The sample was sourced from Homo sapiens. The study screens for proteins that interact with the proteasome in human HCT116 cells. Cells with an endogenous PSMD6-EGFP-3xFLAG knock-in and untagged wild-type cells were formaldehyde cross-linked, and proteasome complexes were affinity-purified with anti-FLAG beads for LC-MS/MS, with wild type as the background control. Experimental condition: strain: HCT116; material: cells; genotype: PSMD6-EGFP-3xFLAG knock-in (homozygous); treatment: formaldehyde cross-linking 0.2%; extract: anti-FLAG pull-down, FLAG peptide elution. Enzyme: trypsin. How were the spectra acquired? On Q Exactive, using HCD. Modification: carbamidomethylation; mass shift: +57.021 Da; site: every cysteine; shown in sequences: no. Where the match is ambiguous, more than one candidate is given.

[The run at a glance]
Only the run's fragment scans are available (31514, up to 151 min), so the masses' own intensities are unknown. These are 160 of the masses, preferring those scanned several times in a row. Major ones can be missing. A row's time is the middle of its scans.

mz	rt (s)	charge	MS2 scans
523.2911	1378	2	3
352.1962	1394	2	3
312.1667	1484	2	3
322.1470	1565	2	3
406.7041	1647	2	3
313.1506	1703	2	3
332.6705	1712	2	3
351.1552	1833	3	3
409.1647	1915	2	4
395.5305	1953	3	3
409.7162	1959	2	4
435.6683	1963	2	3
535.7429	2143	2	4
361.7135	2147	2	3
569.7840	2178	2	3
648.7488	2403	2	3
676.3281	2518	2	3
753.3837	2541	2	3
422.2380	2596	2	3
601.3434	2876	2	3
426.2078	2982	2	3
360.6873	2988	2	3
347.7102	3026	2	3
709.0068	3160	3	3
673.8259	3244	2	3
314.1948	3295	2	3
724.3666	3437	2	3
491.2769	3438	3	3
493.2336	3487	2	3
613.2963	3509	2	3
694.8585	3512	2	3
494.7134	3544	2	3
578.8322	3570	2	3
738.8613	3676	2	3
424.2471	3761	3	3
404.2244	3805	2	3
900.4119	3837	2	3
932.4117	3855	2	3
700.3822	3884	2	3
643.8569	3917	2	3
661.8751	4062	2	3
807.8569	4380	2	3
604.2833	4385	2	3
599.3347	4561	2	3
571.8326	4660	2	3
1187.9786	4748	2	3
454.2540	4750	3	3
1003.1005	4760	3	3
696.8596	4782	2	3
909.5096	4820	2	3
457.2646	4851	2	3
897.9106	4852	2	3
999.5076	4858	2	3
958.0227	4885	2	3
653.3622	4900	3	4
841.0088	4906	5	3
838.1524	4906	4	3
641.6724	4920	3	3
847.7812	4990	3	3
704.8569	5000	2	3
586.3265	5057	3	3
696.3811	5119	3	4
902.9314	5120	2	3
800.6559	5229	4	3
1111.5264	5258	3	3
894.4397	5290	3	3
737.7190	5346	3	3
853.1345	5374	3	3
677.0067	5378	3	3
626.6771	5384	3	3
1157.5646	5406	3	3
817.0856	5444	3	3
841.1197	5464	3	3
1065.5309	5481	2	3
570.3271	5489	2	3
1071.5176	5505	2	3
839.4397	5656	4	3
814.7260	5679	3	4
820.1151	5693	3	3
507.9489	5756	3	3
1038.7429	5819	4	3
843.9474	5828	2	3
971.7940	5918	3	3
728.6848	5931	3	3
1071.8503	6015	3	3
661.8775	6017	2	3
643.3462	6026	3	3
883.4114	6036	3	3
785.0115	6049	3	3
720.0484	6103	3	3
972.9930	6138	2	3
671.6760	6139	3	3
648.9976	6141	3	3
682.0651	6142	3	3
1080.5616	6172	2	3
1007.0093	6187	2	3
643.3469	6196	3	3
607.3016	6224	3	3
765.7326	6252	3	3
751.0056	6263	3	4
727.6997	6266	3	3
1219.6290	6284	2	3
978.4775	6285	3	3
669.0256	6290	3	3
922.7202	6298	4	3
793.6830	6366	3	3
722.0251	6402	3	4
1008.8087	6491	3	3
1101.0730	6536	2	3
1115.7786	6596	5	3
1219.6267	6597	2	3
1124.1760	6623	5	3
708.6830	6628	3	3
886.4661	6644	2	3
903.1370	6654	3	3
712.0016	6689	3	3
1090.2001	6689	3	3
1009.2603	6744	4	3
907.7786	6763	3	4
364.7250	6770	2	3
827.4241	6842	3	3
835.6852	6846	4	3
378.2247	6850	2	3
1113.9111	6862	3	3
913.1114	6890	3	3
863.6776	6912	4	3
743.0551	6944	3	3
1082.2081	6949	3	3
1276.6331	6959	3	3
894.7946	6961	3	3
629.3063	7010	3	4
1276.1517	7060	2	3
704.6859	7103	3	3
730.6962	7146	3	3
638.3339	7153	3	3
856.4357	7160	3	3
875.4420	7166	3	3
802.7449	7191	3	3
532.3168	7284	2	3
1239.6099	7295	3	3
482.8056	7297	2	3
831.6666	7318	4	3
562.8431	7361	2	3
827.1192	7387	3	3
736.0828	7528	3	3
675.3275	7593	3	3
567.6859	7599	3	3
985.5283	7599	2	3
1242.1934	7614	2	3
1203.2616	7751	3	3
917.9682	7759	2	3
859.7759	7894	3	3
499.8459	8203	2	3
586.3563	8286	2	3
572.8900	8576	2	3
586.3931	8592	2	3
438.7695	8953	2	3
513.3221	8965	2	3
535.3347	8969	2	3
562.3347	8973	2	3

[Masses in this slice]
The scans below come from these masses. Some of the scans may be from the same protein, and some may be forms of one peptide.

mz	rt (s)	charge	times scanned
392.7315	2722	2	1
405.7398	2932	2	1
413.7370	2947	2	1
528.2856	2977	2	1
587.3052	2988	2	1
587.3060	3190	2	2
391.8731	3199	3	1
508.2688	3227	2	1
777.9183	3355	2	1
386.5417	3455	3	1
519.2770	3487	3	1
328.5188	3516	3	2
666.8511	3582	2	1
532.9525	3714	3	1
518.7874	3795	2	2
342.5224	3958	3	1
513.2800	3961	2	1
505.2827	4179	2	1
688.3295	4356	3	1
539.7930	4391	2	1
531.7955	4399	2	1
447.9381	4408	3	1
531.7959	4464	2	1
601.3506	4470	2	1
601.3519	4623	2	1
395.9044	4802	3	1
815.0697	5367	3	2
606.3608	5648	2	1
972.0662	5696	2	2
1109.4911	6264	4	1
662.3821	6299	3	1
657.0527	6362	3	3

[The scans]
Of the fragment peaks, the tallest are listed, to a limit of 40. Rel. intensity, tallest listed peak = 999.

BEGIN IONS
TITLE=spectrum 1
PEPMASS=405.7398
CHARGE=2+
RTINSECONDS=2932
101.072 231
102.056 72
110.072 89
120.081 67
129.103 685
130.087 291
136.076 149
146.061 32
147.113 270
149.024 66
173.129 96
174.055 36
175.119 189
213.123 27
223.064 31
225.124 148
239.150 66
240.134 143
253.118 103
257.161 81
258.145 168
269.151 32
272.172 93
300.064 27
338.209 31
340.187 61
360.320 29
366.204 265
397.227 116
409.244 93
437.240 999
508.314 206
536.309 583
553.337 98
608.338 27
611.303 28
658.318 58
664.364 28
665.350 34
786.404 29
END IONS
Best hit: (+26)-PELAVQK, fairly confident
What each peak is:
  101.072 Imm-Q
  102.056 Imm-E
  129.103 y1-18
  130.087 y1-17
  147.113 y1
  225.124 a2
  253.118 b2
  257.161 y2-18
  258.145 y2-17
  338.209 a3
  366.204 b3
  397.227 parent-17^2
  409.244 a4
  437.240 b4
  508.314 a5
  536.309 b5
  664.364 b6

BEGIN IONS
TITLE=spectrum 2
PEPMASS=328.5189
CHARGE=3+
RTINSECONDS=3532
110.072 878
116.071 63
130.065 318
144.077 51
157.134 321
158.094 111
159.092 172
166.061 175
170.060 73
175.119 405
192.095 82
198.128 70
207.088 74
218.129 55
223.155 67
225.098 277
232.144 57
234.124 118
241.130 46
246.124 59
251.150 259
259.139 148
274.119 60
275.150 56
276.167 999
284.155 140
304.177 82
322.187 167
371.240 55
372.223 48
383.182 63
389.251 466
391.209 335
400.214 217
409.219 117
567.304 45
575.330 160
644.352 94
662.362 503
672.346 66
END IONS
Best hit: AIHSWLTR, confident
What each peak is:
  110.072 Imm-H
  157.134 a2
  158.094 y1-17
  159.092 Imm-W
  175.119 y1
  207.088 HS-18 internal
  223.155 IH-28 internal
  225.098 HS internal
  246.124 SW-28 internal
  251.150 IH internal
  259.139 y2-17
  274.119 SW internal
  276.167 y2
  304.177 b3-18
  322.187 b3
  371.240 y3-18
  372.223 y3-17
  389.251 y3
  391.209 b4-18
  400.214 y6^2
  409.219 b4
  575.330 y4
  644.352 y5-18
  662.362 y5

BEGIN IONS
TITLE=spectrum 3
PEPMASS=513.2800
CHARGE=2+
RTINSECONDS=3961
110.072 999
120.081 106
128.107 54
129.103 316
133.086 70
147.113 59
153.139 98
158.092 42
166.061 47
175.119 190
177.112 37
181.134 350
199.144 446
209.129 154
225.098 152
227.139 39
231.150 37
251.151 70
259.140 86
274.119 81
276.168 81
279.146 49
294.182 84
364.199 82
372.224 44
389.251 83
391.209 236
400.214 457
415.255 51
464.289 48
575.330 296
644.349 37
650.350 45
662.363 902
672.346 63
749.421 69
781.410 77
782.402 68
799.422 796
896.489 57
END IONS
Relative to scan 2, the neutral mass is about 42.01 Da heavier. Shared peaks include that scan's y1, y2, y3, y4, y5 and y6^2. Moved by the same mass: that scan's b3 to 364.199.
Best hit: (ac)-AIHSWLTR, fairly confident
What each peak is:
  110.072 Imm-H
  158.092 y1-17
  175.119 y1
  199.144 a2
  209.129 b2-18
  225.098 HS internal
  227.139 b2
  251.151 IH internal
  259.140 y2-17
  274.119 SW internal
  276.168 y2
  364.199 b3
  372.224 y3-17
  389.251 y3
  391.209 y6-18^2
  400.214 y6^2
  575.330 y4
  644.349 y5-18
  662.363 y5
  781.410 y6-18
  782.402 y6-17
  799.422 y6

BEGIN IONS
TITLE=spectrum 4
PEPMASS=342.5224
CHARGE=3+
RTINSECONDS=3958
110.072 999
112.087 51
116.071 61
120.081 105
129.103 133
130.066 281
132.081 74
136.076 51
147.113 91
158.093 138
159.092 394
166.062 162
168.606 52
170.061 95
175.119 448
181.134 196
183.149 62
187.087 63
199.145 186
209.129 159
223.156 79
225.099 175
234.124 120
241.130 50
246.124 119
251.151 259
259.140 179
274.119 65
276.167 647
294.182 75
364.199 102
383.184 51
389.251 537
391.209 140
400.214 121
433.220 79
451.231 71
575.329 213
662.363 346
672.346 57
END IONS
The same neutral mass as scan 3, in a different charge state and at about the same time. Recurring here: that scan's b3, y1, y2, y3, y4, y5 and y6^2.
Best hit: (ac)-AIHSWLTR, fairly confident
What each peak is:
  110.072 Imm-H
  112.087 Imm-R-17
  158.093 y1-17
  159.092 Imm-W
  175.119 y1
  199.145 a2
  209.129 b2-18
  223.156 IH-28 internal
  225.099 HS internal
  246.124 SW-28 internal
  251.151 IH internal
  259.140 y2-17
  274.119 SW internal
  276.167 y2
  364.199 b3
  389.251 y3
  391.209 y6-18^2
  400.214 y6^2
  433.220 b4-18
  451.231 b4
  575.329 y4
  662.363 y5

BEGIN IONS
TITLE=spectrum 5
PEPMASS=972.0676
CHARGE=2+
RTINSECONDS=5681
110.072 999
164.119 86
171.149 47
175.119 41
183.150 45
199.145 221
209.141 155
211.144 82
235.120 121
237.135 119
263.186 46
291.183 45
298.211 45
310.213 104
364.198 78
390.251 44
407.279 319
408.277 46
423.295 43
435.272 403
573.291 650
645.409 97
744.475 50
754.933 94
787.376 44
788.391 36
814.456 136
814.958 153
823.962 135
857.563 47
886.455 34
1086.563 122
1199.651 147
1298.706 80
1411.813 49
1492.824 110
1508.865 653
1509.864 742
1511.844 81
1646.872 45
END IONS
Best hit: VVVHPLVLLSVVDHFNR, confident
What each peak is:
  110.072 Imm-H
  171.149 a2
  175.119 y1
  183.150 PL-28 internal
  199.145 b2
  209.141 VH-28 internal
  211.144 PL internal
  235.120 HP internal
  237.135 VH internal
  298.211 b3
  310.213 PLV internal
  407.279 a4
  423.295 PLVL internal
  435.272 b4
  573.291 y4
  645.409 b6
  744.475 b7
  754.933 y13^2
  787.376 y6
  814.456 y14-18^2
  814.958 y14-17^2
  857.563 b8
  886.455 y7
  1086.563 y9
  1199.651 y10
  1298.706 y11
  1411.813 y12
  1508.865 y13
  1509.864 y13 iso1

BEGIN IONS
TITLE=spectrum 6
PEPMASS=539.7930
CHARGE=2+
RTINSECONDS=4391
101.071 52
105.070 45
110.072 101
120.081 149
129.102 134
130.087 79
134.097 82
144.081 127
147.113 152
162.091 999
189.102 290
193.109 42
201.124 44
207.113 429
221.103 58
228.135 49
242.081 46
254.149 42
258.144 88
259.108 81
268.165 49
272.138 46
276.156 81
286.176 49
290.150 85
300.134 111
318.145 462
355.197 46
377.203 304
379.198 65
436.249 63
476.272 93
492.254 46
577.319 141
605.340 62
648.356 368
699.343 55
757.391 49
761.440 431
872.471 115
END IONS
Best hit: (ac)-FQIATVTEK, fairly confident
What each peak is:
  101.071 Imm-Q
  120.081 Imm-F
  129.102 y1-18
  130.087 y1-17
  147.113 y1
  162.091 a1
  201.124 TV internal
  258.144 y2-18
  268.165 IAT-18 internal
  276.156 y2
  286.176 IAT internal
  290.150 a2
  300.134 b2-18
  318.145 b2
  377.203 y3
  436.249 y8-18^2
  476.272 y4
  577.319 y5
  648.356 y6
  761.440 y7
  872.471 y8-17

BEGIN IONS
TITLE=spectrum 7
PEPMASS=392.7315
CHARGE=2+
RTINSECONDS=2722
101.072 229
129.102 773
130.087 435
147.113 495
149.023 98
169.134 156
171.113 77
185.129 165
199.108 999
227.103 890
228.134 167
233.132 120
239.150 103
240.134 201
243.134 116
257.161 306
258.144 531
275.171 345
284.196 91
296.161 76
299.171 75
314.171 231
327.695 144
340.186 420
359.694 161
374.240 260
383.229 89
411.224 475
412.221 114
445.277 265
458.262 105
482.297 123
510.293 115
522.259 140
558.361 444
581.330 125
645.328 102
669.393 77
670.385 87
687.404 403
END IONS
Relative to scan 1, the neutral mass is about 26.02 Da lighter. Shared peaks include that scan's y1. Shifted by that mass: scan 1's b2 to 227.103, b3 to 340.186, b4 to 411.224, b5 to 510.293.
Best hit: PELAVQK, confident
What each peak is:
  101.072 Imm-Q
  129.102 y1-18
  130.087 y1-17
  147.113 y1
  171.113 AV internal
  185.129 LA internal
  199.108 a2
  227.103 b2
  228.134 VQ internal
  243.134 EL internal
  257.161 y2-18
  258.144 y2-17
  275.171 y2
  284.196 LAV internal
  296.161 ELA-18 internal
  299.171 AVQ internal
  314.171 ELA internal
  340.186 b3
  374.240 y3
  383.229 a4
  411.224 b4
  445.277 y4
  482.297 a5
  510.293 b5
  558.361 y5
  669.393 y6-18
  687.404 y6

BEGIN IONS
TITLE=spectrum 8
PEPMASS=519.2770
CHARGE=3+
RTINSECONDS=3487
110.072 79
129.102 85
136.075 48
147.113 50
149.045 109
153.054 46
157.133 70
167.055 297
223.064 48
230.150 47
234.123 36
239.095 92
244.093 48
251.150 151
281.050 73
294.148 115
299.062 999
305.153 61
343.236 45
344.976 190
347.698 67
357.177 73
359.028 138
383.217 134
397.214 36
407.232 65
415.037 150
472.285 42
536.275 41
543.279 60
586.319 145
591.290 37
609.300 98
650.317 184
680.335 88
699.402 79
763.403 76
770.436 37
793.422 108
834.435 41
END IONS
Best hit: LHKN(deam)DIAINELM(ox)K, fairly confident
What each peak is:
  110.072 Imm-H
  129.102 y1-18
  147.113 y1
  230.150 y2-64
  251.150 b2
  294.148 y2
  305.153 b5^2
  343.236 y3-64
  357.177 INE internal
  397.214 b7^2
  407.232 y3
  536.275 y4
  586.319 y5-64
  591.290 b5-18
  609.300 b5
  650.317 y5
  699.402 y6-64
  763.403 y6
  770.436 y7-64
  793.422 b7
  834.435 y7

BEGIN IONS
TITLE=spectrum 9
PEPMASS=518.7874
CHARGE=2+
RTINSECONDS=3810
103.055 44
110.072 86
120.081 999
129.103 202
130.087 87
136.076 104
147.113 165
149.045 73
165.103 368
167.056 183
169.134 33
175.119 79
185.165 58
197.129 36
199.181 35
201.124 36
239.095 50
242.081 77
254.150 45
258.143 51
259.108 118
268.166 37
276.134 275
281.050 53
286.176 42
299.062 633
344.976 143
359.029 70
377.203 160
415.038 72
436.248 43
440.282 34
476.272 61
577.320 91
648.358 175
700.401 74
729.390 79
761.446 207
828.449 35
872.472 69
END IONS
Relative to scan 6, the neutral mass is about 42.01 Da lighter. Recurring here: scan 6's y1, y3, y4, y5, y6 and y7. Shifted by that mass: that scan's b2 to 276.134.
Best hit: FQIATVTEK, confident
What each peak is:
  120.081 Imm-F
  129.103 y1-18
  130.087 y1-17
  147.113 y1
  201.124 TV internal
  258.143 y2-18
  259.108 b2-17
  268.166 IAT-18 internal
  276.134 b2
  286.176 IAT internal
  377.203 y3
  436.248 y8-18^2
  476.272 y4
  577.320 y5
  648.358 y6
  761.446 y7
  872.472 y8-17

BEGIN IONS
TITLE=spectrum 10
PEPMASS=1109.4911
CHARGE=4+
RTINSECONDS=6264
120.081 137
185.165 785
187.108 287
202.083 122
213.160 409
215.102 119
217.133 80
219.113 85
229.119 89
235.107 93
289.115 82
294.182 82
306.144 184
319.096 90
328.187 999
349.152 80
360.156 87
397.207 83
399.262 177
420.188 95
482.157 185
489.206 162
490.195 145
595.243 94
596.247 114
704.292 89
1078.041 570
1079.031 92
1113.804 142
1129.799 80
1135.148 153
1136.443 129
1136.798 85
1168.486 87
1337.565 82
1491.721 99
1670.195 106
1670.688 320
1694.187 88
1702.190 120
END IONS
Best hit: VLDVSNSFAVPFDEDDKDDSVWFLDHDYLENM(diox)YGMFK, doubtful; or VLDVSNSFAVPFDEDDKDDSVWFLDHDYLENMYGM(diox)FK, doubtful; or VLDVSNSFAVPFDEDDKDDSVW(diox)FLDHDYLENMYGMFK, doubtful
The fragments leave the site open.
What each peak is for the leading candidate:
  120.081 Imm-F
  185.165 a2
  213.160 b2
  289.115 SNS internal
  294.182 y2
  306.144 SFA internal
  328.187 b3
  349.152 NSF internal
  360.156 PFD internal
  420.188 NSFA internal
  1135.148 y27^3
  1337.565 b34^3
  1702.190 y27^2

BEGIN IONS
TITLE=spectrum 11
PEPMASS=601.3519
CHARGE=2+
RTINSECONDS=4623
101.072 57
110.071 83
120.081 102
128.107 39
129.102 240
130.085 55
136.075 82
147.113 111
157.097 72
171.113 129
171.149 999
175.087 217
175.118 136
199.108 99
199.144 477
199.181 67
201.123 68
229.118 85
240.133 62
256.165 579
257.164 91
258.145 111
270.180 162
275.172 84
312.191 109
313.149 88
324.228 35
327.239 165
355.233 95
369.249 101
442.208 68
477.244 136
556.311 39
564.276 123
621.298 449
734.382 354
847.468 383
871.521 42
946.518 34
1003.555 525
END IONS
Best hit: VVGVLLGSW(ox)QK, fairly confident
What each peak is:
  101.072 Imm-Q
  129.102 y1-18
  130.085 y1-17
  147.113 y1
  157.097 VG internal
  171.113 LG internal
  171.149 a2
  199.144 b2
  256.165 b3
  258.145 y2-17
  270.180 GVL internal
  275.172 y2
  327.239 a4
  355.233 b4
  369.249 VGVL internal
  477.244 y3
  564.276 y4
  621.298 y5
  734.382 y6
  847.468 y7
  1003.555 y9

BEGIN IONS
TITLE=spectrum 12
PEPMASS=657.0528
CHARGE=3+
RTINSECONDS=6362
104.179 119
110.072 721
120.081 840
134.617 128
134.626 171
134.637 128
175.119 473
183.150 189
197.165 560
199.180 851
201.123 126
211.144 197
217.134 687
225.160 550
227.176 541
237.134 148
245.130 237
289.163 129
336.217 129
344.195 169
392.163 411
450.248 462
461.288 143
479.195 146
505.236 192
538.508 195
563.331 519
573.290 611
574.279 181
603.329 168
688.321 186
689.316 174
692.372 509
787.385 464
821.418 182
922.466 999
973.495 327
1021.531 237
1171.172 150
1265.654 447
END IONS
Against scan 5, this peptide measures about 26.02 Da heavier. Shared peaks include scan 5's y1, y4 and y6. Shifted by that mass: that scan's b2 to 225.160, b4 to 461.288.
Best hit: (+26)-VVVHPLVLLSVVDHFNR, fairly confident
What each peak is:
  110.072 Imm-H
  120.081 Imm-F
  175.119 y1
  197.165 a2
  225.160 b2
  289.163 y2
  336.217 b6^2
  461.288 b4
  573.290 y4
  688.321 y5
  787.385 y6
  973.495 y8

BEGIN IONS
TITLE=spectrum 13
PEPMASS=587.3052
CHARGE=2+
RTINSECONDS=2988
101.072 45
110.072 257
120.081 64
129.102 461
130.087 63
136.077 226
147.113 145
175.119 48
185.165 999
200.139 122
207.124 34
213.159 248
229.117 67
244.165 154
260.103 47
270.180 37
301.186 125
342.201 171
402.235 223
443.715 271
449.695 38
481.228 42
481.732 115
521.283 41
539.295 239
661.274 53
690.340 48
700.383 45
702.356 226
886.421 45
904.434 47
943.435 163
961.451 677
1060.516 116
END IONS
Best hit: IVGW(ox)YHTGPK, fairly confident
What each peak is:
  110.072 Imm-H
  129.102 y1-18
  130.087 y1-17
  136.077 Imm-Y
  147.113 y1
  185.165 a2
  213.159 b2
  244.165 y2
  260.103 GW(ox) internal
  270.180 b3
  301.186 y3
  402.235 y4
  443.715 y7-18^2
  481.228 y8^2
  521.283 y5-18
  539.295 y5
  702.356 y6
  886.421 y7-18
  904.434 y7
  943.435 y8-18
  961.451 y8
  1060.516 y9

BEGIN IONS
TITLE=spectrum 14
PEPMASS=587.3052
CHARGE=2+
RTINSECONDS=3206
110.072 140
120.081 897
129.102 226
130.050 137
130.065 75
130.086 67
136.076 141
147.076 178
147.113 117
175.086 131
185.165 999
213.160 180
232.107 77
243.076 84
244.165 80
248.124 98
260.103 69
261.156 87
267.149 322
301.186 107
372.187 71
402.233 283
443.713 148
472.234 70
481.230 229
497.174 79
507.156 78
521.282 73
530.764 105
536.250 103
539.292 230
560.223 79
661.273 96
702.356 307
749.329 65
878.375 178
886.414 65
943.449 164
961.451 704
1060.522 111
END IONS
The same precursor as scan 13, but 4 min later. The peaks in common include that scan's y2, y3, y4, y5, y6, y8, y8^2 and y9.
Best hit: IVGW(ox)YHTGPK, leaning
What each peak is:
  110.072 Imm-H
  129.102 y1-18
  130.086 y1-17
  136.076 Imm-Y
  147.113 y1
  185.165 a2
  213.160 b2
  232.107 GW(ox)-28 internal
  244.165 y2
  260.103 GW(ox) internal
  301.186 y3
  402.233 y4
  443.713 y7-18^2
  481.230 y8^2
  521.282 y5-18
  530.764 y9^2
  539.292 y5
  560.223 GW(ox)YH internal
  702.356 y6
  886.414 y7-18
  943.449 y8-18
  961.451 y8
  1060.522 y9

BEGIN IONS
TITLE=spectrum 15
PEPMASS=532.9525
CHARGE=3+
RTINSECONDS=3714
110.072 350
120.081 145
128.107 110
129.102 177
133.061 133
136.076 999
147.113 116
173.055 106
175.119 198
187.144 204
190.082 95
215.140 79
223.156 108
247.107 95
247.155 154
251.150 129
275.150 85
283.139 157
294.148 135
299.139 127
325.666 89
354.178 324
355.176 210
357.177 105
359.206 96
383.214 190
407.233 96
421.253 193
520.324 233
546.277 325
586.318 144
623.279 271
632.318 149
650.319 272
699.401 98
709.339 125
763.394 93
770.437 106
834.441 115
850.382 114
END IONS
Relative to scan 8, the neutral mass is about 41.03 Da heavier. The peaks in common include that scan's y1, y2, y3 and y6. Moved by the same mass, divided by the ion's charge: scan 8's b5 to 650.319, b5^2 to 325.666, b7 to 834.441.
Best hit: (ac)-LHKNDIAINELM(ox)K, leaning; or LHK(ac)NDIAINELM(ox)K, doubtful
The fragments leave the site open.
What each peak is for the leading candidate:
  110.072 Imm-H
  128.107 a1
  129.102 y1-18
  147.113 y1
  275.150 b2-18
  294.148 y2
  325.666 b5^2
  357.177 INE internal
  407.233 y3
  421.253 b3
  586.318 y5-64
  632.318 b5-18
  650.319 b5
  699.401 y6-64
  763.394 y6
  770.437 y7-64
  834.441 b7

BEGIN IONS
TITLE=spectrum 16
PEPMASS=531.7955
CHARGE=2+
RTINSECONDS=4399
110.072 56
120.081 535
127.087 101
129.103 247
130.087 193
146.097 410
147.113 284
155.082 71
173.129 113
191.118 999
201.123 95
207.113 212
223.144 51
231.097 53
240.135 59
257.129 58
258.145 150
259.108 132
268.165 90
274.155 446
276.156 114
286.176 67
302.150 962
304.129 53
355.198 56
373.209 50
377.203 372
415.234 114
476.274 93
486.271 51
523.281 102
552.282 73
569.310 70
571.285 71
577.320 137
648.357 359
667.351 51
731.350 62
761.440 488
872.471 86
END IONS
Compared with scan 9, this peptide measures about 26.02 Da heavier. Shared peaks include that scan's y1, y3, y4, y5, y6 and y7. Moved by the same mass: that scan's b2 to 302.150.
Best hit: (+26)-FQIATVTEK, fairly confident
What each peak is:
  120.081 Imm-F
  129.103 y1-18
  130.087 y1-17
  146.097 a1
  147.113 y1
  173.129 TV-28 internal
  201.123 TV internal
  231.097 TE internal
  258.145 y2-18
  268.165 IAT-18 internal
  274.155 a2
  276.156 y2
  286.176 IAT internal
  302.150 b2
  373.209 ATVT internal
  377.203 y3
  415.234 b3
  476.274 y4
  486.271 b4
  523.281 parent-17^2
  569.310 b5-18
  577.320 y5
  648.357 y6
  761.440 y7
  872.471 y8-17

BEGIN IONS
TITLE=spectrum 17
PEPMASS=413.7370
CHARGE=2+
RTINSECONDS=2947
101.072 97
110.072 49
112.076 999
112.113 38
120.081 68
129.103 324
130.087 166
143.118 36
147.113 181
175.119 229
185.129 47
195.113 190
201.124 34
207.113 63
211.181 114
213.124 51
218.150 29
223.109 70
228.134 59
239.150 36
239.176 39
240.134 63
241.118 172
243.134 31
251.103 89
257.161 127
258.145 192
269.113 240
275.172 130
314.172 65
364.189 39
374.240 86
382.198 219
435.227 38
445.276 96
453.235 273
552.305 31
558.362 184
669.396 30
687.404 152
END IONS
Compared with scan 7, this peptide measures about 42.01 Da heavier. Shared peaks include that scan's y1, y2, y3, y4, y5 and y6. Moved by the same mass: that scan's b2 to 269.113, b3 to 382.198, b4 to 453.235, b5 to 552.305.
Best hit: (ac)-PELAVQK, confident
What each peak is:
  101.072 Imm-Q
  112.076 a1
  129.103 y1-18
  130.087 y1-17
  147.113 y1
  185.129 LA internal
  228.134 VQ internal
  241.118 a2
  243.134 EL internal
  251.103 b2-18
  257.161 y2-18
  258.145 y2-17
  269.113 b2
  275.172 y2
  314.172 ELA internal
  364.189 b3-18
  374.240 y3
  382.198 b3
  435.227 b4-18
  445.276 y4
  453.235 b4
  552.305 b5
  558.362 y5
  669.396 y6-18
  687.404 y6

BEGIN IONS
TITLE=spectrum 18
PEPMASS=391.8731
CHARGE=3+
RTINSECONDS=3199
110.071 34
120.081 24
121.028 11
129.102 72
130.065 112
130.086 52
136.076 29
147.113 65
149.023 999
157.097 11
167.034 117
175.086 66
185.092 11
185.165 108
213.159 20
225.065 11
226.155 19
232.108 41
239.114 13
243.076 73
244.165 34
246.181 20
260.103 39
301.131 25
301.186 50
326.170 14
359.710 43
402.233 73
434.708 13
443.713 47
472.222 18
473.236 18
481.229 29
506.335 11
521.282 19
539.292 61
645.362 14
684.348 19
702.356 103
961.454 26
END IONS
Same neutral mass as scan 13, at another charge, but 4 min later. The peaks in common include scan 13's y1, y2, y3, y4, y5, y6, y8 and y8^2.
Best hit: IVGW(ox)YHTGPK, leaning
What each peak is:
  110.071 Imm-H
  129.102 y1-18
  130.086 y1-17
  136.076 Imm-Y
  147.113 y1
  185.165 a2
  213.159 b2
  226.155 y2-18
  244.165 y2
  301.186 y3
  402.233 y4
  443.713 y7-18^2
  472.222 y8-18^2
  481.229 y8^2
  521.282 y5-18
  539.292 y5
  684.348 y6-18
  702.356 y6
  961.454 y8

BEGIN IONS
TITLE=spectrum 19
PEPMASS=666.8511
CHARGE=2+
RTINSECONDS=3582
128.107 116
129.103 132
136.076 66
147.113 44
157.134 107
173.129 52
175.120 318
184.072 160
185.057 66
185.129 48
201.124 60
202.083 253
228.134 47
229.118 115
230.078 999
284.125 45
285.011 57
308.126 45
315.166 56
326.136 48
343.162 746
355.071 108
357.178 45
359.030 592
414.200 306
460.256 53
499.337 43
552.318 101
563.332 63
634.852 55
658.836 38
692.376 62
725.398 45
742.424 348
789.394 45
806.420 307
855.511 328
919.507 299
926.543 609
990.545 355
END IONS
Best hit: NDIAINELM(ox)KR, confident
What each peak is:
  157.134 IA-28 internal
  175.120 y1
  185.129 IA internal
  201.124 DI-28 internal
  202.083 a2
  228.134 IN internal
  229.118 DI internal
  230.078 b2
  315.166 a3
  326.136 b3-17
  343.162 b3
  357.178 INE internal
  414.200 b4
  460.256 y7^2
  499.337 y4-64
  552.318 y9^2
  563.332 y4
  634.852 parent-64^2
  692.376 y5
  742.424 y6-64
  789.394 y6-17
  806.420 y6
  855.511 y7-64
  919.507 y7
  926.543 y8-64
  990.545 y8

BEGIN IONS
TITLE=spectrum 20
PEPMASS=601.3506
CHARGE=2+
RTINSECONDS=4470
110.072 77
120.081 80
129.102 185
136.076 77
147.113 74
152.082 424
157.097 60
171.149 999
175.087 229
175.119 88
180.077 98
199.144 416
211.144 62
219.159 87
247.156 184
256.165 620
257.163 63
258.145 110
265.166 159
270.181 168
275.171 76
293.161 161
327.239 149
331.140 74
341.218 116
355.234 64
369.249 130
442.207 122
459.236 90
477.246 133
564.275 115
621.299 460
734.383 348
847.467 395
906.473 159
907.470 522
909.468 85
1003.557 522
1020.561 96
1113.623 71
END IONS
The same precursor as scan 11, but 3 min earlier. Recurring here: that scan's y1, y2, y3, y4, y5, y6, y7 and y9.
Best hit: VVGVLLGSW(ox)QK, fairly confident
What each peak is:
  129.102 y1-18
  147.113 y1
  157.097 VG internal
  171.149 a2
  199.144 b2
  256.165 b3
  257.163 y2-18
  258.145 y2-17
  270.181 GVL internal
  275.171 y2
  327.239 a4
  331.140 W(ox)Q internal
  355.234 b4
  369.249 VGVL internal
  459.236 y3-18
  477.246 y3
  564.275 y4
  621.299 y5
  734.383 y6
  847.467 y7
  1003.557 y9

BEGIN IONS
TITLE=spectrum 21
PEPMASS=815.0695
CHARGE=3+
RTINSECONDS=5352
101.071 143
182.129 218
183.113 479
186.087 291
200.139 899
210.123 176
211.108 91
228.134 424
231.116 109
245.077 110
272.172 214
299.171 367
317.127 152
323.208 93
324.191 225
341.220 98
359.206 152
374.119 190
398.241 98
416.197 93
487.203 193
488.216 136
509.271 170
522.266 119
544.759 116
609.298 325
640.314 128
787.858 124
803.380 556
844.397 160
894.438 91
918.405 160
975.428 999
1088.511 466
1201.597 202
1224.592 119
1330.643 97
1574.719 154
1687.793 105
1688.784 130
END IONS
Best hit: QVLGQMVIDEELLGDGHSYSPR, confident
What each peak is:
  101.071 a1
  186.087 GQ internal
  200.139 a2
  210.123 b2-18
  211.108 b2-17
  228.134 b2
  231.116 MV internal
  245.077 DE internal
  272.172 y2
  299.171 LGQ internal
  317.127 GQM internal
  323.208 b3-18
  324.191 b3-17
  341.220 b3
  359.206 y3
  374.119 DEE internal
  398.241 b4
  416.197 GQMV internal
  487.203 IDEE internal
  488.216 y9^2
  509.271 b5-17
  522.266 y4
  544.759 y10^2
  609.298 y5
  640.314 b6-17
  787.858 y14^2
  803.380 y7
  844.397 y15^2
  918.405 y8
  975.428 y9
  1088.511 y10
  1201.597 y11
  1224.592 b11-18
  1330.643 y12
  1574.719 y14
  1687.793 y15
  1688.784 y15 iso1

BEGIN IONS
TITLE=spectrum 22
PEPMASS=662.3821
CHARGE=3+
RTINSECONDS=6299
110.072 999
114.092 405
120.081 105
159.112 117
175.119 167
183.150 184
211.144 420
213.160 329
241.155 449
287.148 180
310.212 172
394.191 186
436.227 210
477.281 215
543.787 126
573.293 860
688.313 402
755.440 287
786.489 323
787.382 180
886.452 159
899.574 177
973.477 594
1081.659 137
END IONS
Compared with scan 5, the neutral mass is about 42.00 Da heavier. The peaks in common include scan 5's y1, y4, y6 and y7. Shifted by that mass: scan 5's b2 to 241.155, b4 to 477.281, b7 to 786.489, b8 to 899.574.
Best hit: (ac)-VVVHPLVLLSVVDHFNR, fairly confident
What each peak is:
  110.072 Imm-H
  114.092 a1
  120.081 Imm-F
  175.119 y1
  183.150 PL-28 internal
  211.144 PL internal
  213.160 a2
  241.155 b2
  287.148 y4^2
  310.212 PLV internal
  394.191 y6^2
  436.227 y3
  477.281 b4
  543.787 y9^2
  573.293 y4
  688.313 y5
  786.489 b7
  787.382 y6
  886.452 y7
  899.574 b8
  973.477 y8
  1081.659 b10-18

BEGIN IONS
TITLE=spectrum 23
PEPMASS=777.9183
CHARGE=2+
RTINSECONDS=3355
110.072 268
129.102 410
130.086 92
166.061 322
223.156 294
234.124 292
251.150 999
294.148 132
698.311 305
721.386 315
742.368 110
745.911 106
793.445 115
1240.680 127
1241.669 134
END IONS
Best hit: LHKNDIAINELM(ox)K, fairly confident
What each peak is:
  110.072 Imm-H
  129.102 y1-18
  130.086 y1-17
  223.156 a2
  251.150 b2
  294.148 y2
  721.386 b6

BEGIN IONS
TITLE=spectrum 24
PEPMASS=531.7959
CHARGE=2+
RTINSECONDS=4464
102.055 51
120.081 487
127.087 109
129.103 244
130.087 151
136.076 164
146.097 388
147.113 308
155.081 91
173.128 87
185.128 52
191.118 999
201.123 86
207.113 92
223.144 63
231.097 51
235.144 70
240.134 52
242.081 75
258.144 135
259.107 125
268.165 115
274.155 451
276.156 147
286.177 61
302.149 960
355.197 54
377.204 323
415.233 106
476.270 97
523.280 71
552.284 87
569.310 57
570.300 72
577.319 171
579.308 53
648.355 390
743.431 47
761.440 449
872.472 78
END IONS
Same precursor as scan 16. The peaks in common include that scan's b3, y1, y2, y3, y4, y5, y6 and y7.
Best hit: (+26)-FQIATVTEK, fairly confident
What each peak is:
  102.055 Imm-E
  120.081 Imm-F
  129.103 y1-18
  130.087 y1-17
  146.097 a1
  147.113 y1
  173.128 TV-28 internal
  185.128 IA internal
  201.123 TV internal
  231.097 TE internal
  258.144 y2-18
  268.165 IAT-18 internal
  274.155 a2
  276.156 y2
  286.177 IAT internal
  302.149 b2
  377.204 y3
  415.233 b3
  476.270 y4
  523.280 parent-17^2
  569.310 b5-18
  577.319 y5
  648.355 y6
  743.431 y7-18
  761.440 y7
  872.472 y8-17

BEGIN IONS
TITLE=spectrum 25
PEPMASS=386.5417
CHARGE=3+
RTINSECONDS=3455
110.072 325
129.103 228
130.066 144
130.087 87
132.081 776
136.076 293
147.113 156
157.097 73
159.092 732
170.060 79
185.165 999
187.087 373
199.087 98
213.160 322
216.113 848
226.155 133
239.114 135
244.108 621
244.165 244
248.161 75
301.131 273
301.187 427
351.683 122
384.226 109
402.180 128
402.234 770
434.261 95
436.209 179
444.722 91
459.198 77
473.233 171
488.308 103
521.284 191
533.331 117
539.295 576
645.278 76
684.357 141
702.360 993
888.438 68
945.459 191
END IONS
Against scan 13, this peptide measures about 15.99 Da lighter. Shared peaks include scan 13's b2, y1, y2, y3, y4, y5 and y6. Moved by the same mass, divided by the ion's charge: that scan's y7 to 888.438, y8 to 945.459, y8^2 to 473.233.
Best hit: IVGWYHTGPK, confident
What each peak is:
  110.072 Imm-H
  129.103 y1-18
  130.087 y1-17
  136.076 Imm-Y
  147.113 y1
  157.097 VG internal
  159.092 Imm-W
  185.165 a2
  213.160 b2
  216.113 GW-28 internal
  226.155 y2-18
  239.114 HT internal
  244.108 GW internal
  244.165 y2
  301.131 YH internal
  301.187 y3
  351.683 y6^2
  384.226 y4-18
  402.180 YHT internal
  402.234 y4
  436.209 y7-17^2
  444.722 y7^2
  459.198 YHTG internal
  473.233 y8^2
  521.284 y5-18
  539.295 y5
  702.360 y6
  888.438 y7
  945.459 y8

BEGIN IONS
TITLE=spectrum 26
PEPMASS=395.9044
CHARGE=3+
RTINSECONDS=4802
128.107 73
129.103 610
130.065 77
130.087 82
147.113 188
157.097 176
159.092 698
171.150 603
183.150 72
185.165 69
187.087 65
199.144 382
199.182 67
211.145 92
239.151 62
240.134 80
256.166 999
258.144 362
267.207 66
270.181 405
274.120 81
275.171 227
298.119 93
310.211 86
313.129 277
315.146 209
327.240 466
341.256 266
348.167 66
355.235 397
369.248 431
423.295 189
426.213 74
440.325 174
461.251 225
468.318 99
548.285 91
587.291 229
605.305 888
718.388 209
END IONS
Relative to scan 20, the neutral mass is about 16.00 Da lighter. Shared peaks include that scan's b2, b3, b4, y1 and y2. Shifted by that mass: that scan's y3 to 461.251, y4 to 548.285, y5 to 605.305, y6 to 718.388.
Best hit: VVGVLLGSWQK, confident
What each peak is:
  129.103 y1-18
  130.087 y1-17
  147.113 y1
  157.097 VG internal
  159.092 Imm-W
  171.150 a2
  199.144 b2
  256.166 b3
  258.144 y2-17
  270.181 GVL internal
  274.120 SW internal
  275.171 y2
  315.146 WQ internal
  327.240 a4
  355.235 b4
  369.248 VGVL internal
  440.325 a5
  461.251 y3
  468.318 b5
  548.285 y4
  587.291 y5-18
  605.305 y5
  718.388 y6

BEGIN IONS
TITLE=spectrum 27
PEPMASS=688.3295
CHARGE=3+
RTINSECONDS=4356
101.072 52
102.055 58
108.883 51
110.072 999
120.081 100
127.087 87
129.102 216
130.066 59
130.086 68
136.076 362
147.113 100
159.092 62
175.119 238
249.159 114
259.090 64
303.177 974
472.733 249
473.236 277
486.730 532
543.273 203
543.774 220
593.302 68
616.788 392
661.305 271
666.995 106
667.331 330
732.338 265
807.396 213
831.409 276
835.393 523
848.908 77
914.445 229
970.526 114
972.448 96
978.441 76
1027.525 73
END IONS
Best hit: YREDLSAHLM(ox)VAGWDQR, confident
What each peak is:
  101.072 Imm-Q
  102.055 Imm-E
  110.072 Imm-H
  136.076 Imm-Y
  159.092 Imm-W
  175.119 y1
  303.177 y2
  486.730 b8^2
  543.273 b9^2
  543.774 b9^2 iso1
  616.788 b10^2
  661.305 y5
  666.995 parent-64^3
  732.338 y6
  807.396 a7
  831.409 y7
  835.393 b7
  914.445 y8-64
  972.448 b8
  978.441 y8
  1027.525 y9-64

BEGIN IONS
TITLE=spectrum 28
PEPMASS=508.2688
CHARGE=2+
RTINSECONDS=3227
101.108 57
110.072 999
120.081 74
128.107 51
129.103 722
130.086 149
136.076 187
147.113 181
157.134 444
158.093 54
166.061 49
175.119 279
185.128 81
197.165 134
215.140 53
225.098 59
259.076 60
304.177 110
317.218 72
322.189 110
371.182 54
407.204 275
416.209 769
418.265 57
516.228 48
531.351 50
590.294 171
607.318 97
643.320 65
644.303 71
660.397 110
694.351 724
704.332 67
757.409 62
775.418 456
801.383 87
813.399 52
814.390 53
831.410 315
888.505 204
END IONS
Compared with scan 2, this peptide measures about 31.99 Da heavier. Shared peaks include scan 2's b3 and y1. Shifted by that mass, divided by the ion's charge: that scan's y4 to 607.318, y5 to 694.351, y6^2 to 416.209.
Best hit: AIHSW(diox)LTR, fairly confident
What each peak is:
  110.072 Imm-H
  157.134 a2
  158.093 y1-17
  175.119 y1
  185.128 b2
  215.140 LT internal
  225.098 HS internal
  304.177 b3-18
  322.189 b3
  407.204 y6-18^2
  416.209 y6^2
  590.294 y4-17
  607.318 y4
  694.351 y5
  813.399 y6-18
  814.390 y6-17
  831.410 y6

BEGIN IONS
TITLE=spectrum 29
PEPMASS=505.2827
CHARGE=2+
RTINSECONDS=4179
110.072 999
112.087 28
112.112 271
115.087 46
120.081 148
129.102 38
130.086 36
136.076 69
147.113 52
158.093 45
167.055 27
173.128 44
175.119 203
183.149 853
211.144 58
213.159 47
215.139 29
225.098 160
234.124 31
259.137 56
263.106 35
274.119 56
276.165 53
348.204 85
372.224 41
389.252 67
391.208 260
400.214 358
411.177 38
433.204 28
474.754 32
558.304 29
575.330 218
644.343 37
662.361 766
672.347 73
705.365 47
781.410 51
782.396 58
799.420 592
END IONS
Relative to scan 2, this peptide measures about 26.02 Da heavier. The peaks in common include that scan's y1, y2, y3, y4, y5 and y6^2. Moved by the same mass: scan 2's b3 to 348.204.
Best hit: (+26)-AIHSWLTR, fairly confident
What each peak is:
  110.072 Imm-H
  112.087 Imm-R-17
  158.093 y1-17
  175.119 y1
  183.149 a2
  211.144 b2
  215.139 LT internal
  225.098 HS internal
  259.137 y2-17
  274.119 SW internal
  276.165 y2
  348.204 b3
  372.224 y3-17
  389.252 y3
  391.208 y6-18^2
  400.214 y6^2
  411.177 HSW internal
  558.304 y4-17
  575.330 y4
  662.361 y5
  781.410 y6-18
  782.396 y6-17
  799.420 y6

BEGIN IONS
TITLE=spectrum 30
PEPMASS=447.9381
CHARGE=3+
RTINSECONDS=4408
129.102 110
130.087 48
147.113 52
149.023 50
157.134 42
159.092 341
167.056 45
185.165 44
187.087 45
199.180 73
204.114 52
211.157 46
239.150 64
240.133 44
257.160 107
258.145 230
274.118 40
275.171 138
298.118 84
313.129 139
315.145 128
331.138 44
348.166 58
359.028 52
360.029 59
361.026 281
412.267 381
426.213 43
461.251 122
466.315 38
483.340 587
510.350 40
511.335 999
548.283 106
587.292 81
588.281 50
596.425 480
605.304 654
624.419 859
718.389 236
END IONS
Compared with scan 26, this peptide measures about 156.10 Da heavier. Recurring here: that scan's y1, y2, y3, y4, y5 and y6. Shifted by that mass: that scan's b3 to 412.267 (b4 here), b4 to 511.335 (b5 here), b5 to 624.419 (b6 here).
Best hit: RVVGVLLGSWQK, confident
What each peak is:
  129.102 y1-18
  130.087 y1-17
  147.113 y1
  159.092 Imm-W
  239.150 b2-17
  257.160 y2-18
  258.145 y2-17
  274.118 SW internal
  275.171 y2
  313.129 GSW-18 internal
  315.145 WQ internal
  331.138 GSW internal
  412.267 b4
  461.251 y3
  483.340 a5
  511.335 b5
  548.283 y4
  587.292 y5-18
  588.281 y5-17
  596.425 a6
  605.304 y5
  624.419 b6
  718.389 y6

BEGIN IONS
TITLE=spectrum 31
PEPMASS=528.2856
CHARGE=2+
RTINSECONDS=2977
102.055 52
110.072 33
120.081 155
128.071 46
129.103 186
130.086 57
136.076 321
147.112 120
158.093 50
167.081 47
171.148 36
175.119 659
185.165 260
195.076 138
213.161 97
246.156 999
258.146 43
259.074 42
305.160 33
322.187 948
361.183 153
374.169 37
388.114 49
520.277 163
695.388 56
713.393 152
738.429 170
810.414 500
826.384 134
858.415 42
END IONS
Best hit: VLYYRDAR, fairly confident
What each peak is:
  136.076 Imm-Y
  158.093 y1-17
  175.119 y1
  185.165 a2
  213.161 b2
  246.156 y2
  361.183 y3
  695.388 b5
  810.414 b6
  826.384 y6-17

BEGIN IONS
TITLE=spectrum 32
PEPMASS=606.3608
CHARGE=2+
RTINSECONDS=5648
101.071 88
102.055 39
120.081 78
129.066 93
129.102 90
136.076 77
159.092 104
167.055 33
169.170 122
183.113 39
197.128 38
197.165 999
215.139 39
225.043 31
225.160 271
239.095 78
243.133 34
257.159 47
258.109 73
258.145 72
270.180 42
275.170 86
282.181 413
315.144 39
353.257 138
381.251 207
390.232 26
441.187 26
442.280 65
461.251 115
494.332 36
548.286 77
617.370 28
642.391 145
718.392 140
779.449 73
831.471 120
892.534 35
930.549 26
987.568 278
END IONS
Compared with scan 26, the neutral mass is about 26.02 Da heavier. The peaks in common include scan 26's y2, y3, y4 and y6. Moved by the same mass: scan 26's b2 to 225.160, b3 to 282.181, b4 to 381.251, b5 to 494.332.
Best hit: (+26)-VVGVLLGSWQK, fairly confident
What each peak is:
  101.071 Imm-Q
  129.102 y1-18
  159.092 Imm-W
  197.165 a2
  225.160 b2
  257.159 y2-18
  258.145 y2-17
  270.180 GVL internal
  275.170 y2
  282.181 b3
  315.144 WQ internal
  353.257 a4
  381.251 b4
  461.251 y3
  494.332 b5
  548.286 y4
  718.392 y6
  831.471 y7
  930.549 y8
  987.568 y9

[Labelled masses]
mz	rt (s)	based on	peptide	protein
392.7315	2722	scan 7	PELAVQK	PSMD7
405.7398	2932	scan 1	(+26)-PELAVQK	PSMD7
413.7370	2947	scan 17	(ac)-PELAVQK	PSMD7
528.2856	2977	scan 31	VLYYRDAR	PSMB4
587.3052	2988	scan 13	IVGW(ox)YHTGPK	PSMD7
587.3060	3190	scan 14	IVGW(ox)YHTGPK (uncertain)	PSMD7, if the peptide is right
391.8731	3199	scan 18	IVGW(ox)YHTGPK (uncertain)	PSMD7, if the peptide is right
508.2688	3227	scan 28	AIHSW(diox)LTR	PSMB4
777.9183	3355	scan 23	LHKNDIAINELM(ox)K	PSMD7
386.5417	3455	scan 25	IVGWYHTGPK	PSMD7
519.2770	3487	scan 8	LHKN(deam)DIAINELM(ox)K	PSMD7
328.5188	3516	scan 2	AIHSWLTR	PSMB4
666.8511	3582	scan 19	NDIAINELM(ox)KR	PSMD7
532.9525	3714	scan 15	(ac)-LHKNDIAINELM(ox)K (site uncertain)	PSMD7
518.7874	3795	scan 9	FQIATVTEK	PSMB4
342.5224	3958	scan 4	(ac)-AIHSWLTR	PSMB4
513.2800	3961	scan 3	(ac)-AIHSWLTR	PSMB4
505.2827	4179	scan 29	(+26)-AIHSWLTR	PSMB4
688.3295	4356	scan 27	YREDLSAHLM(ox)VAGWDQR	PSMB9
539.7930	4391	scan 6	(ac)-FQIATVTEK	PSMB4
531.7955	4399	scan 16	(+26)-FQIATVTEK	PSMB4
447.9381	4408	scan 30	RVVGVLLGSWQK	PSMD7
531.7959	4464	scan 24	(+26)-FQIATVTEK	PSMB4
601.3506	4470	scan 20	VVGVLLGSW(ox)QK	PSMD7
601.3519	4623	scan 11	VVGVLLGSW(ox)QK	PSMD7
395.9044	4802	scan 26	VVGVLLGSWQK	PSMD7
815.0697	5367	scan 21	QVLGQMVIDEELLGDGHSYSPR	PSMB4
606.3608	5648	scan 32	(+26)-VVGVLLGSWQK	PSMD7
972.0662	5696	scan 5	VVVHPLVLLSVVDHFNR	PSMD7
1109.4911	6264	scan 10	VLDVSNSFAVPFDEDDKDDSVWFLDHDYLENM(diox)YGMFK (only a guess)	PSMD7, if the peptide is right
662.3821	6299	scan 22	(ac)-VVVHPLVLLSVVDHFNR	PSMD7
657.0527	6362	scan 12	(+26)-VVVHPLVLLSVVDHFNR	PSMD7

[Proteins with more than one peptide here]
- Scans 1, 5, 7, 8, 11, 12, 13, 15, 17, 19, 20, 22, 23, 25, 26, 30 and 32: 7 peptides of 26S proteasome non-ATPase regulatory subunit 7 (PSMD7, P51665). These scans cover residues 2-25, 34-45 and 91-114 of its 324 residues. Scans 10, 14 and 18 may belong here too.
- Scans 2, 3, 4, 6, 9, 16, 21, 24, 28, 29 and 31: 4 peptides of Proteasome subunit beta type-4 (PSMB4, P28070). These scans cover residues 110-139, 220-227 and 232-240 of its 264 residues.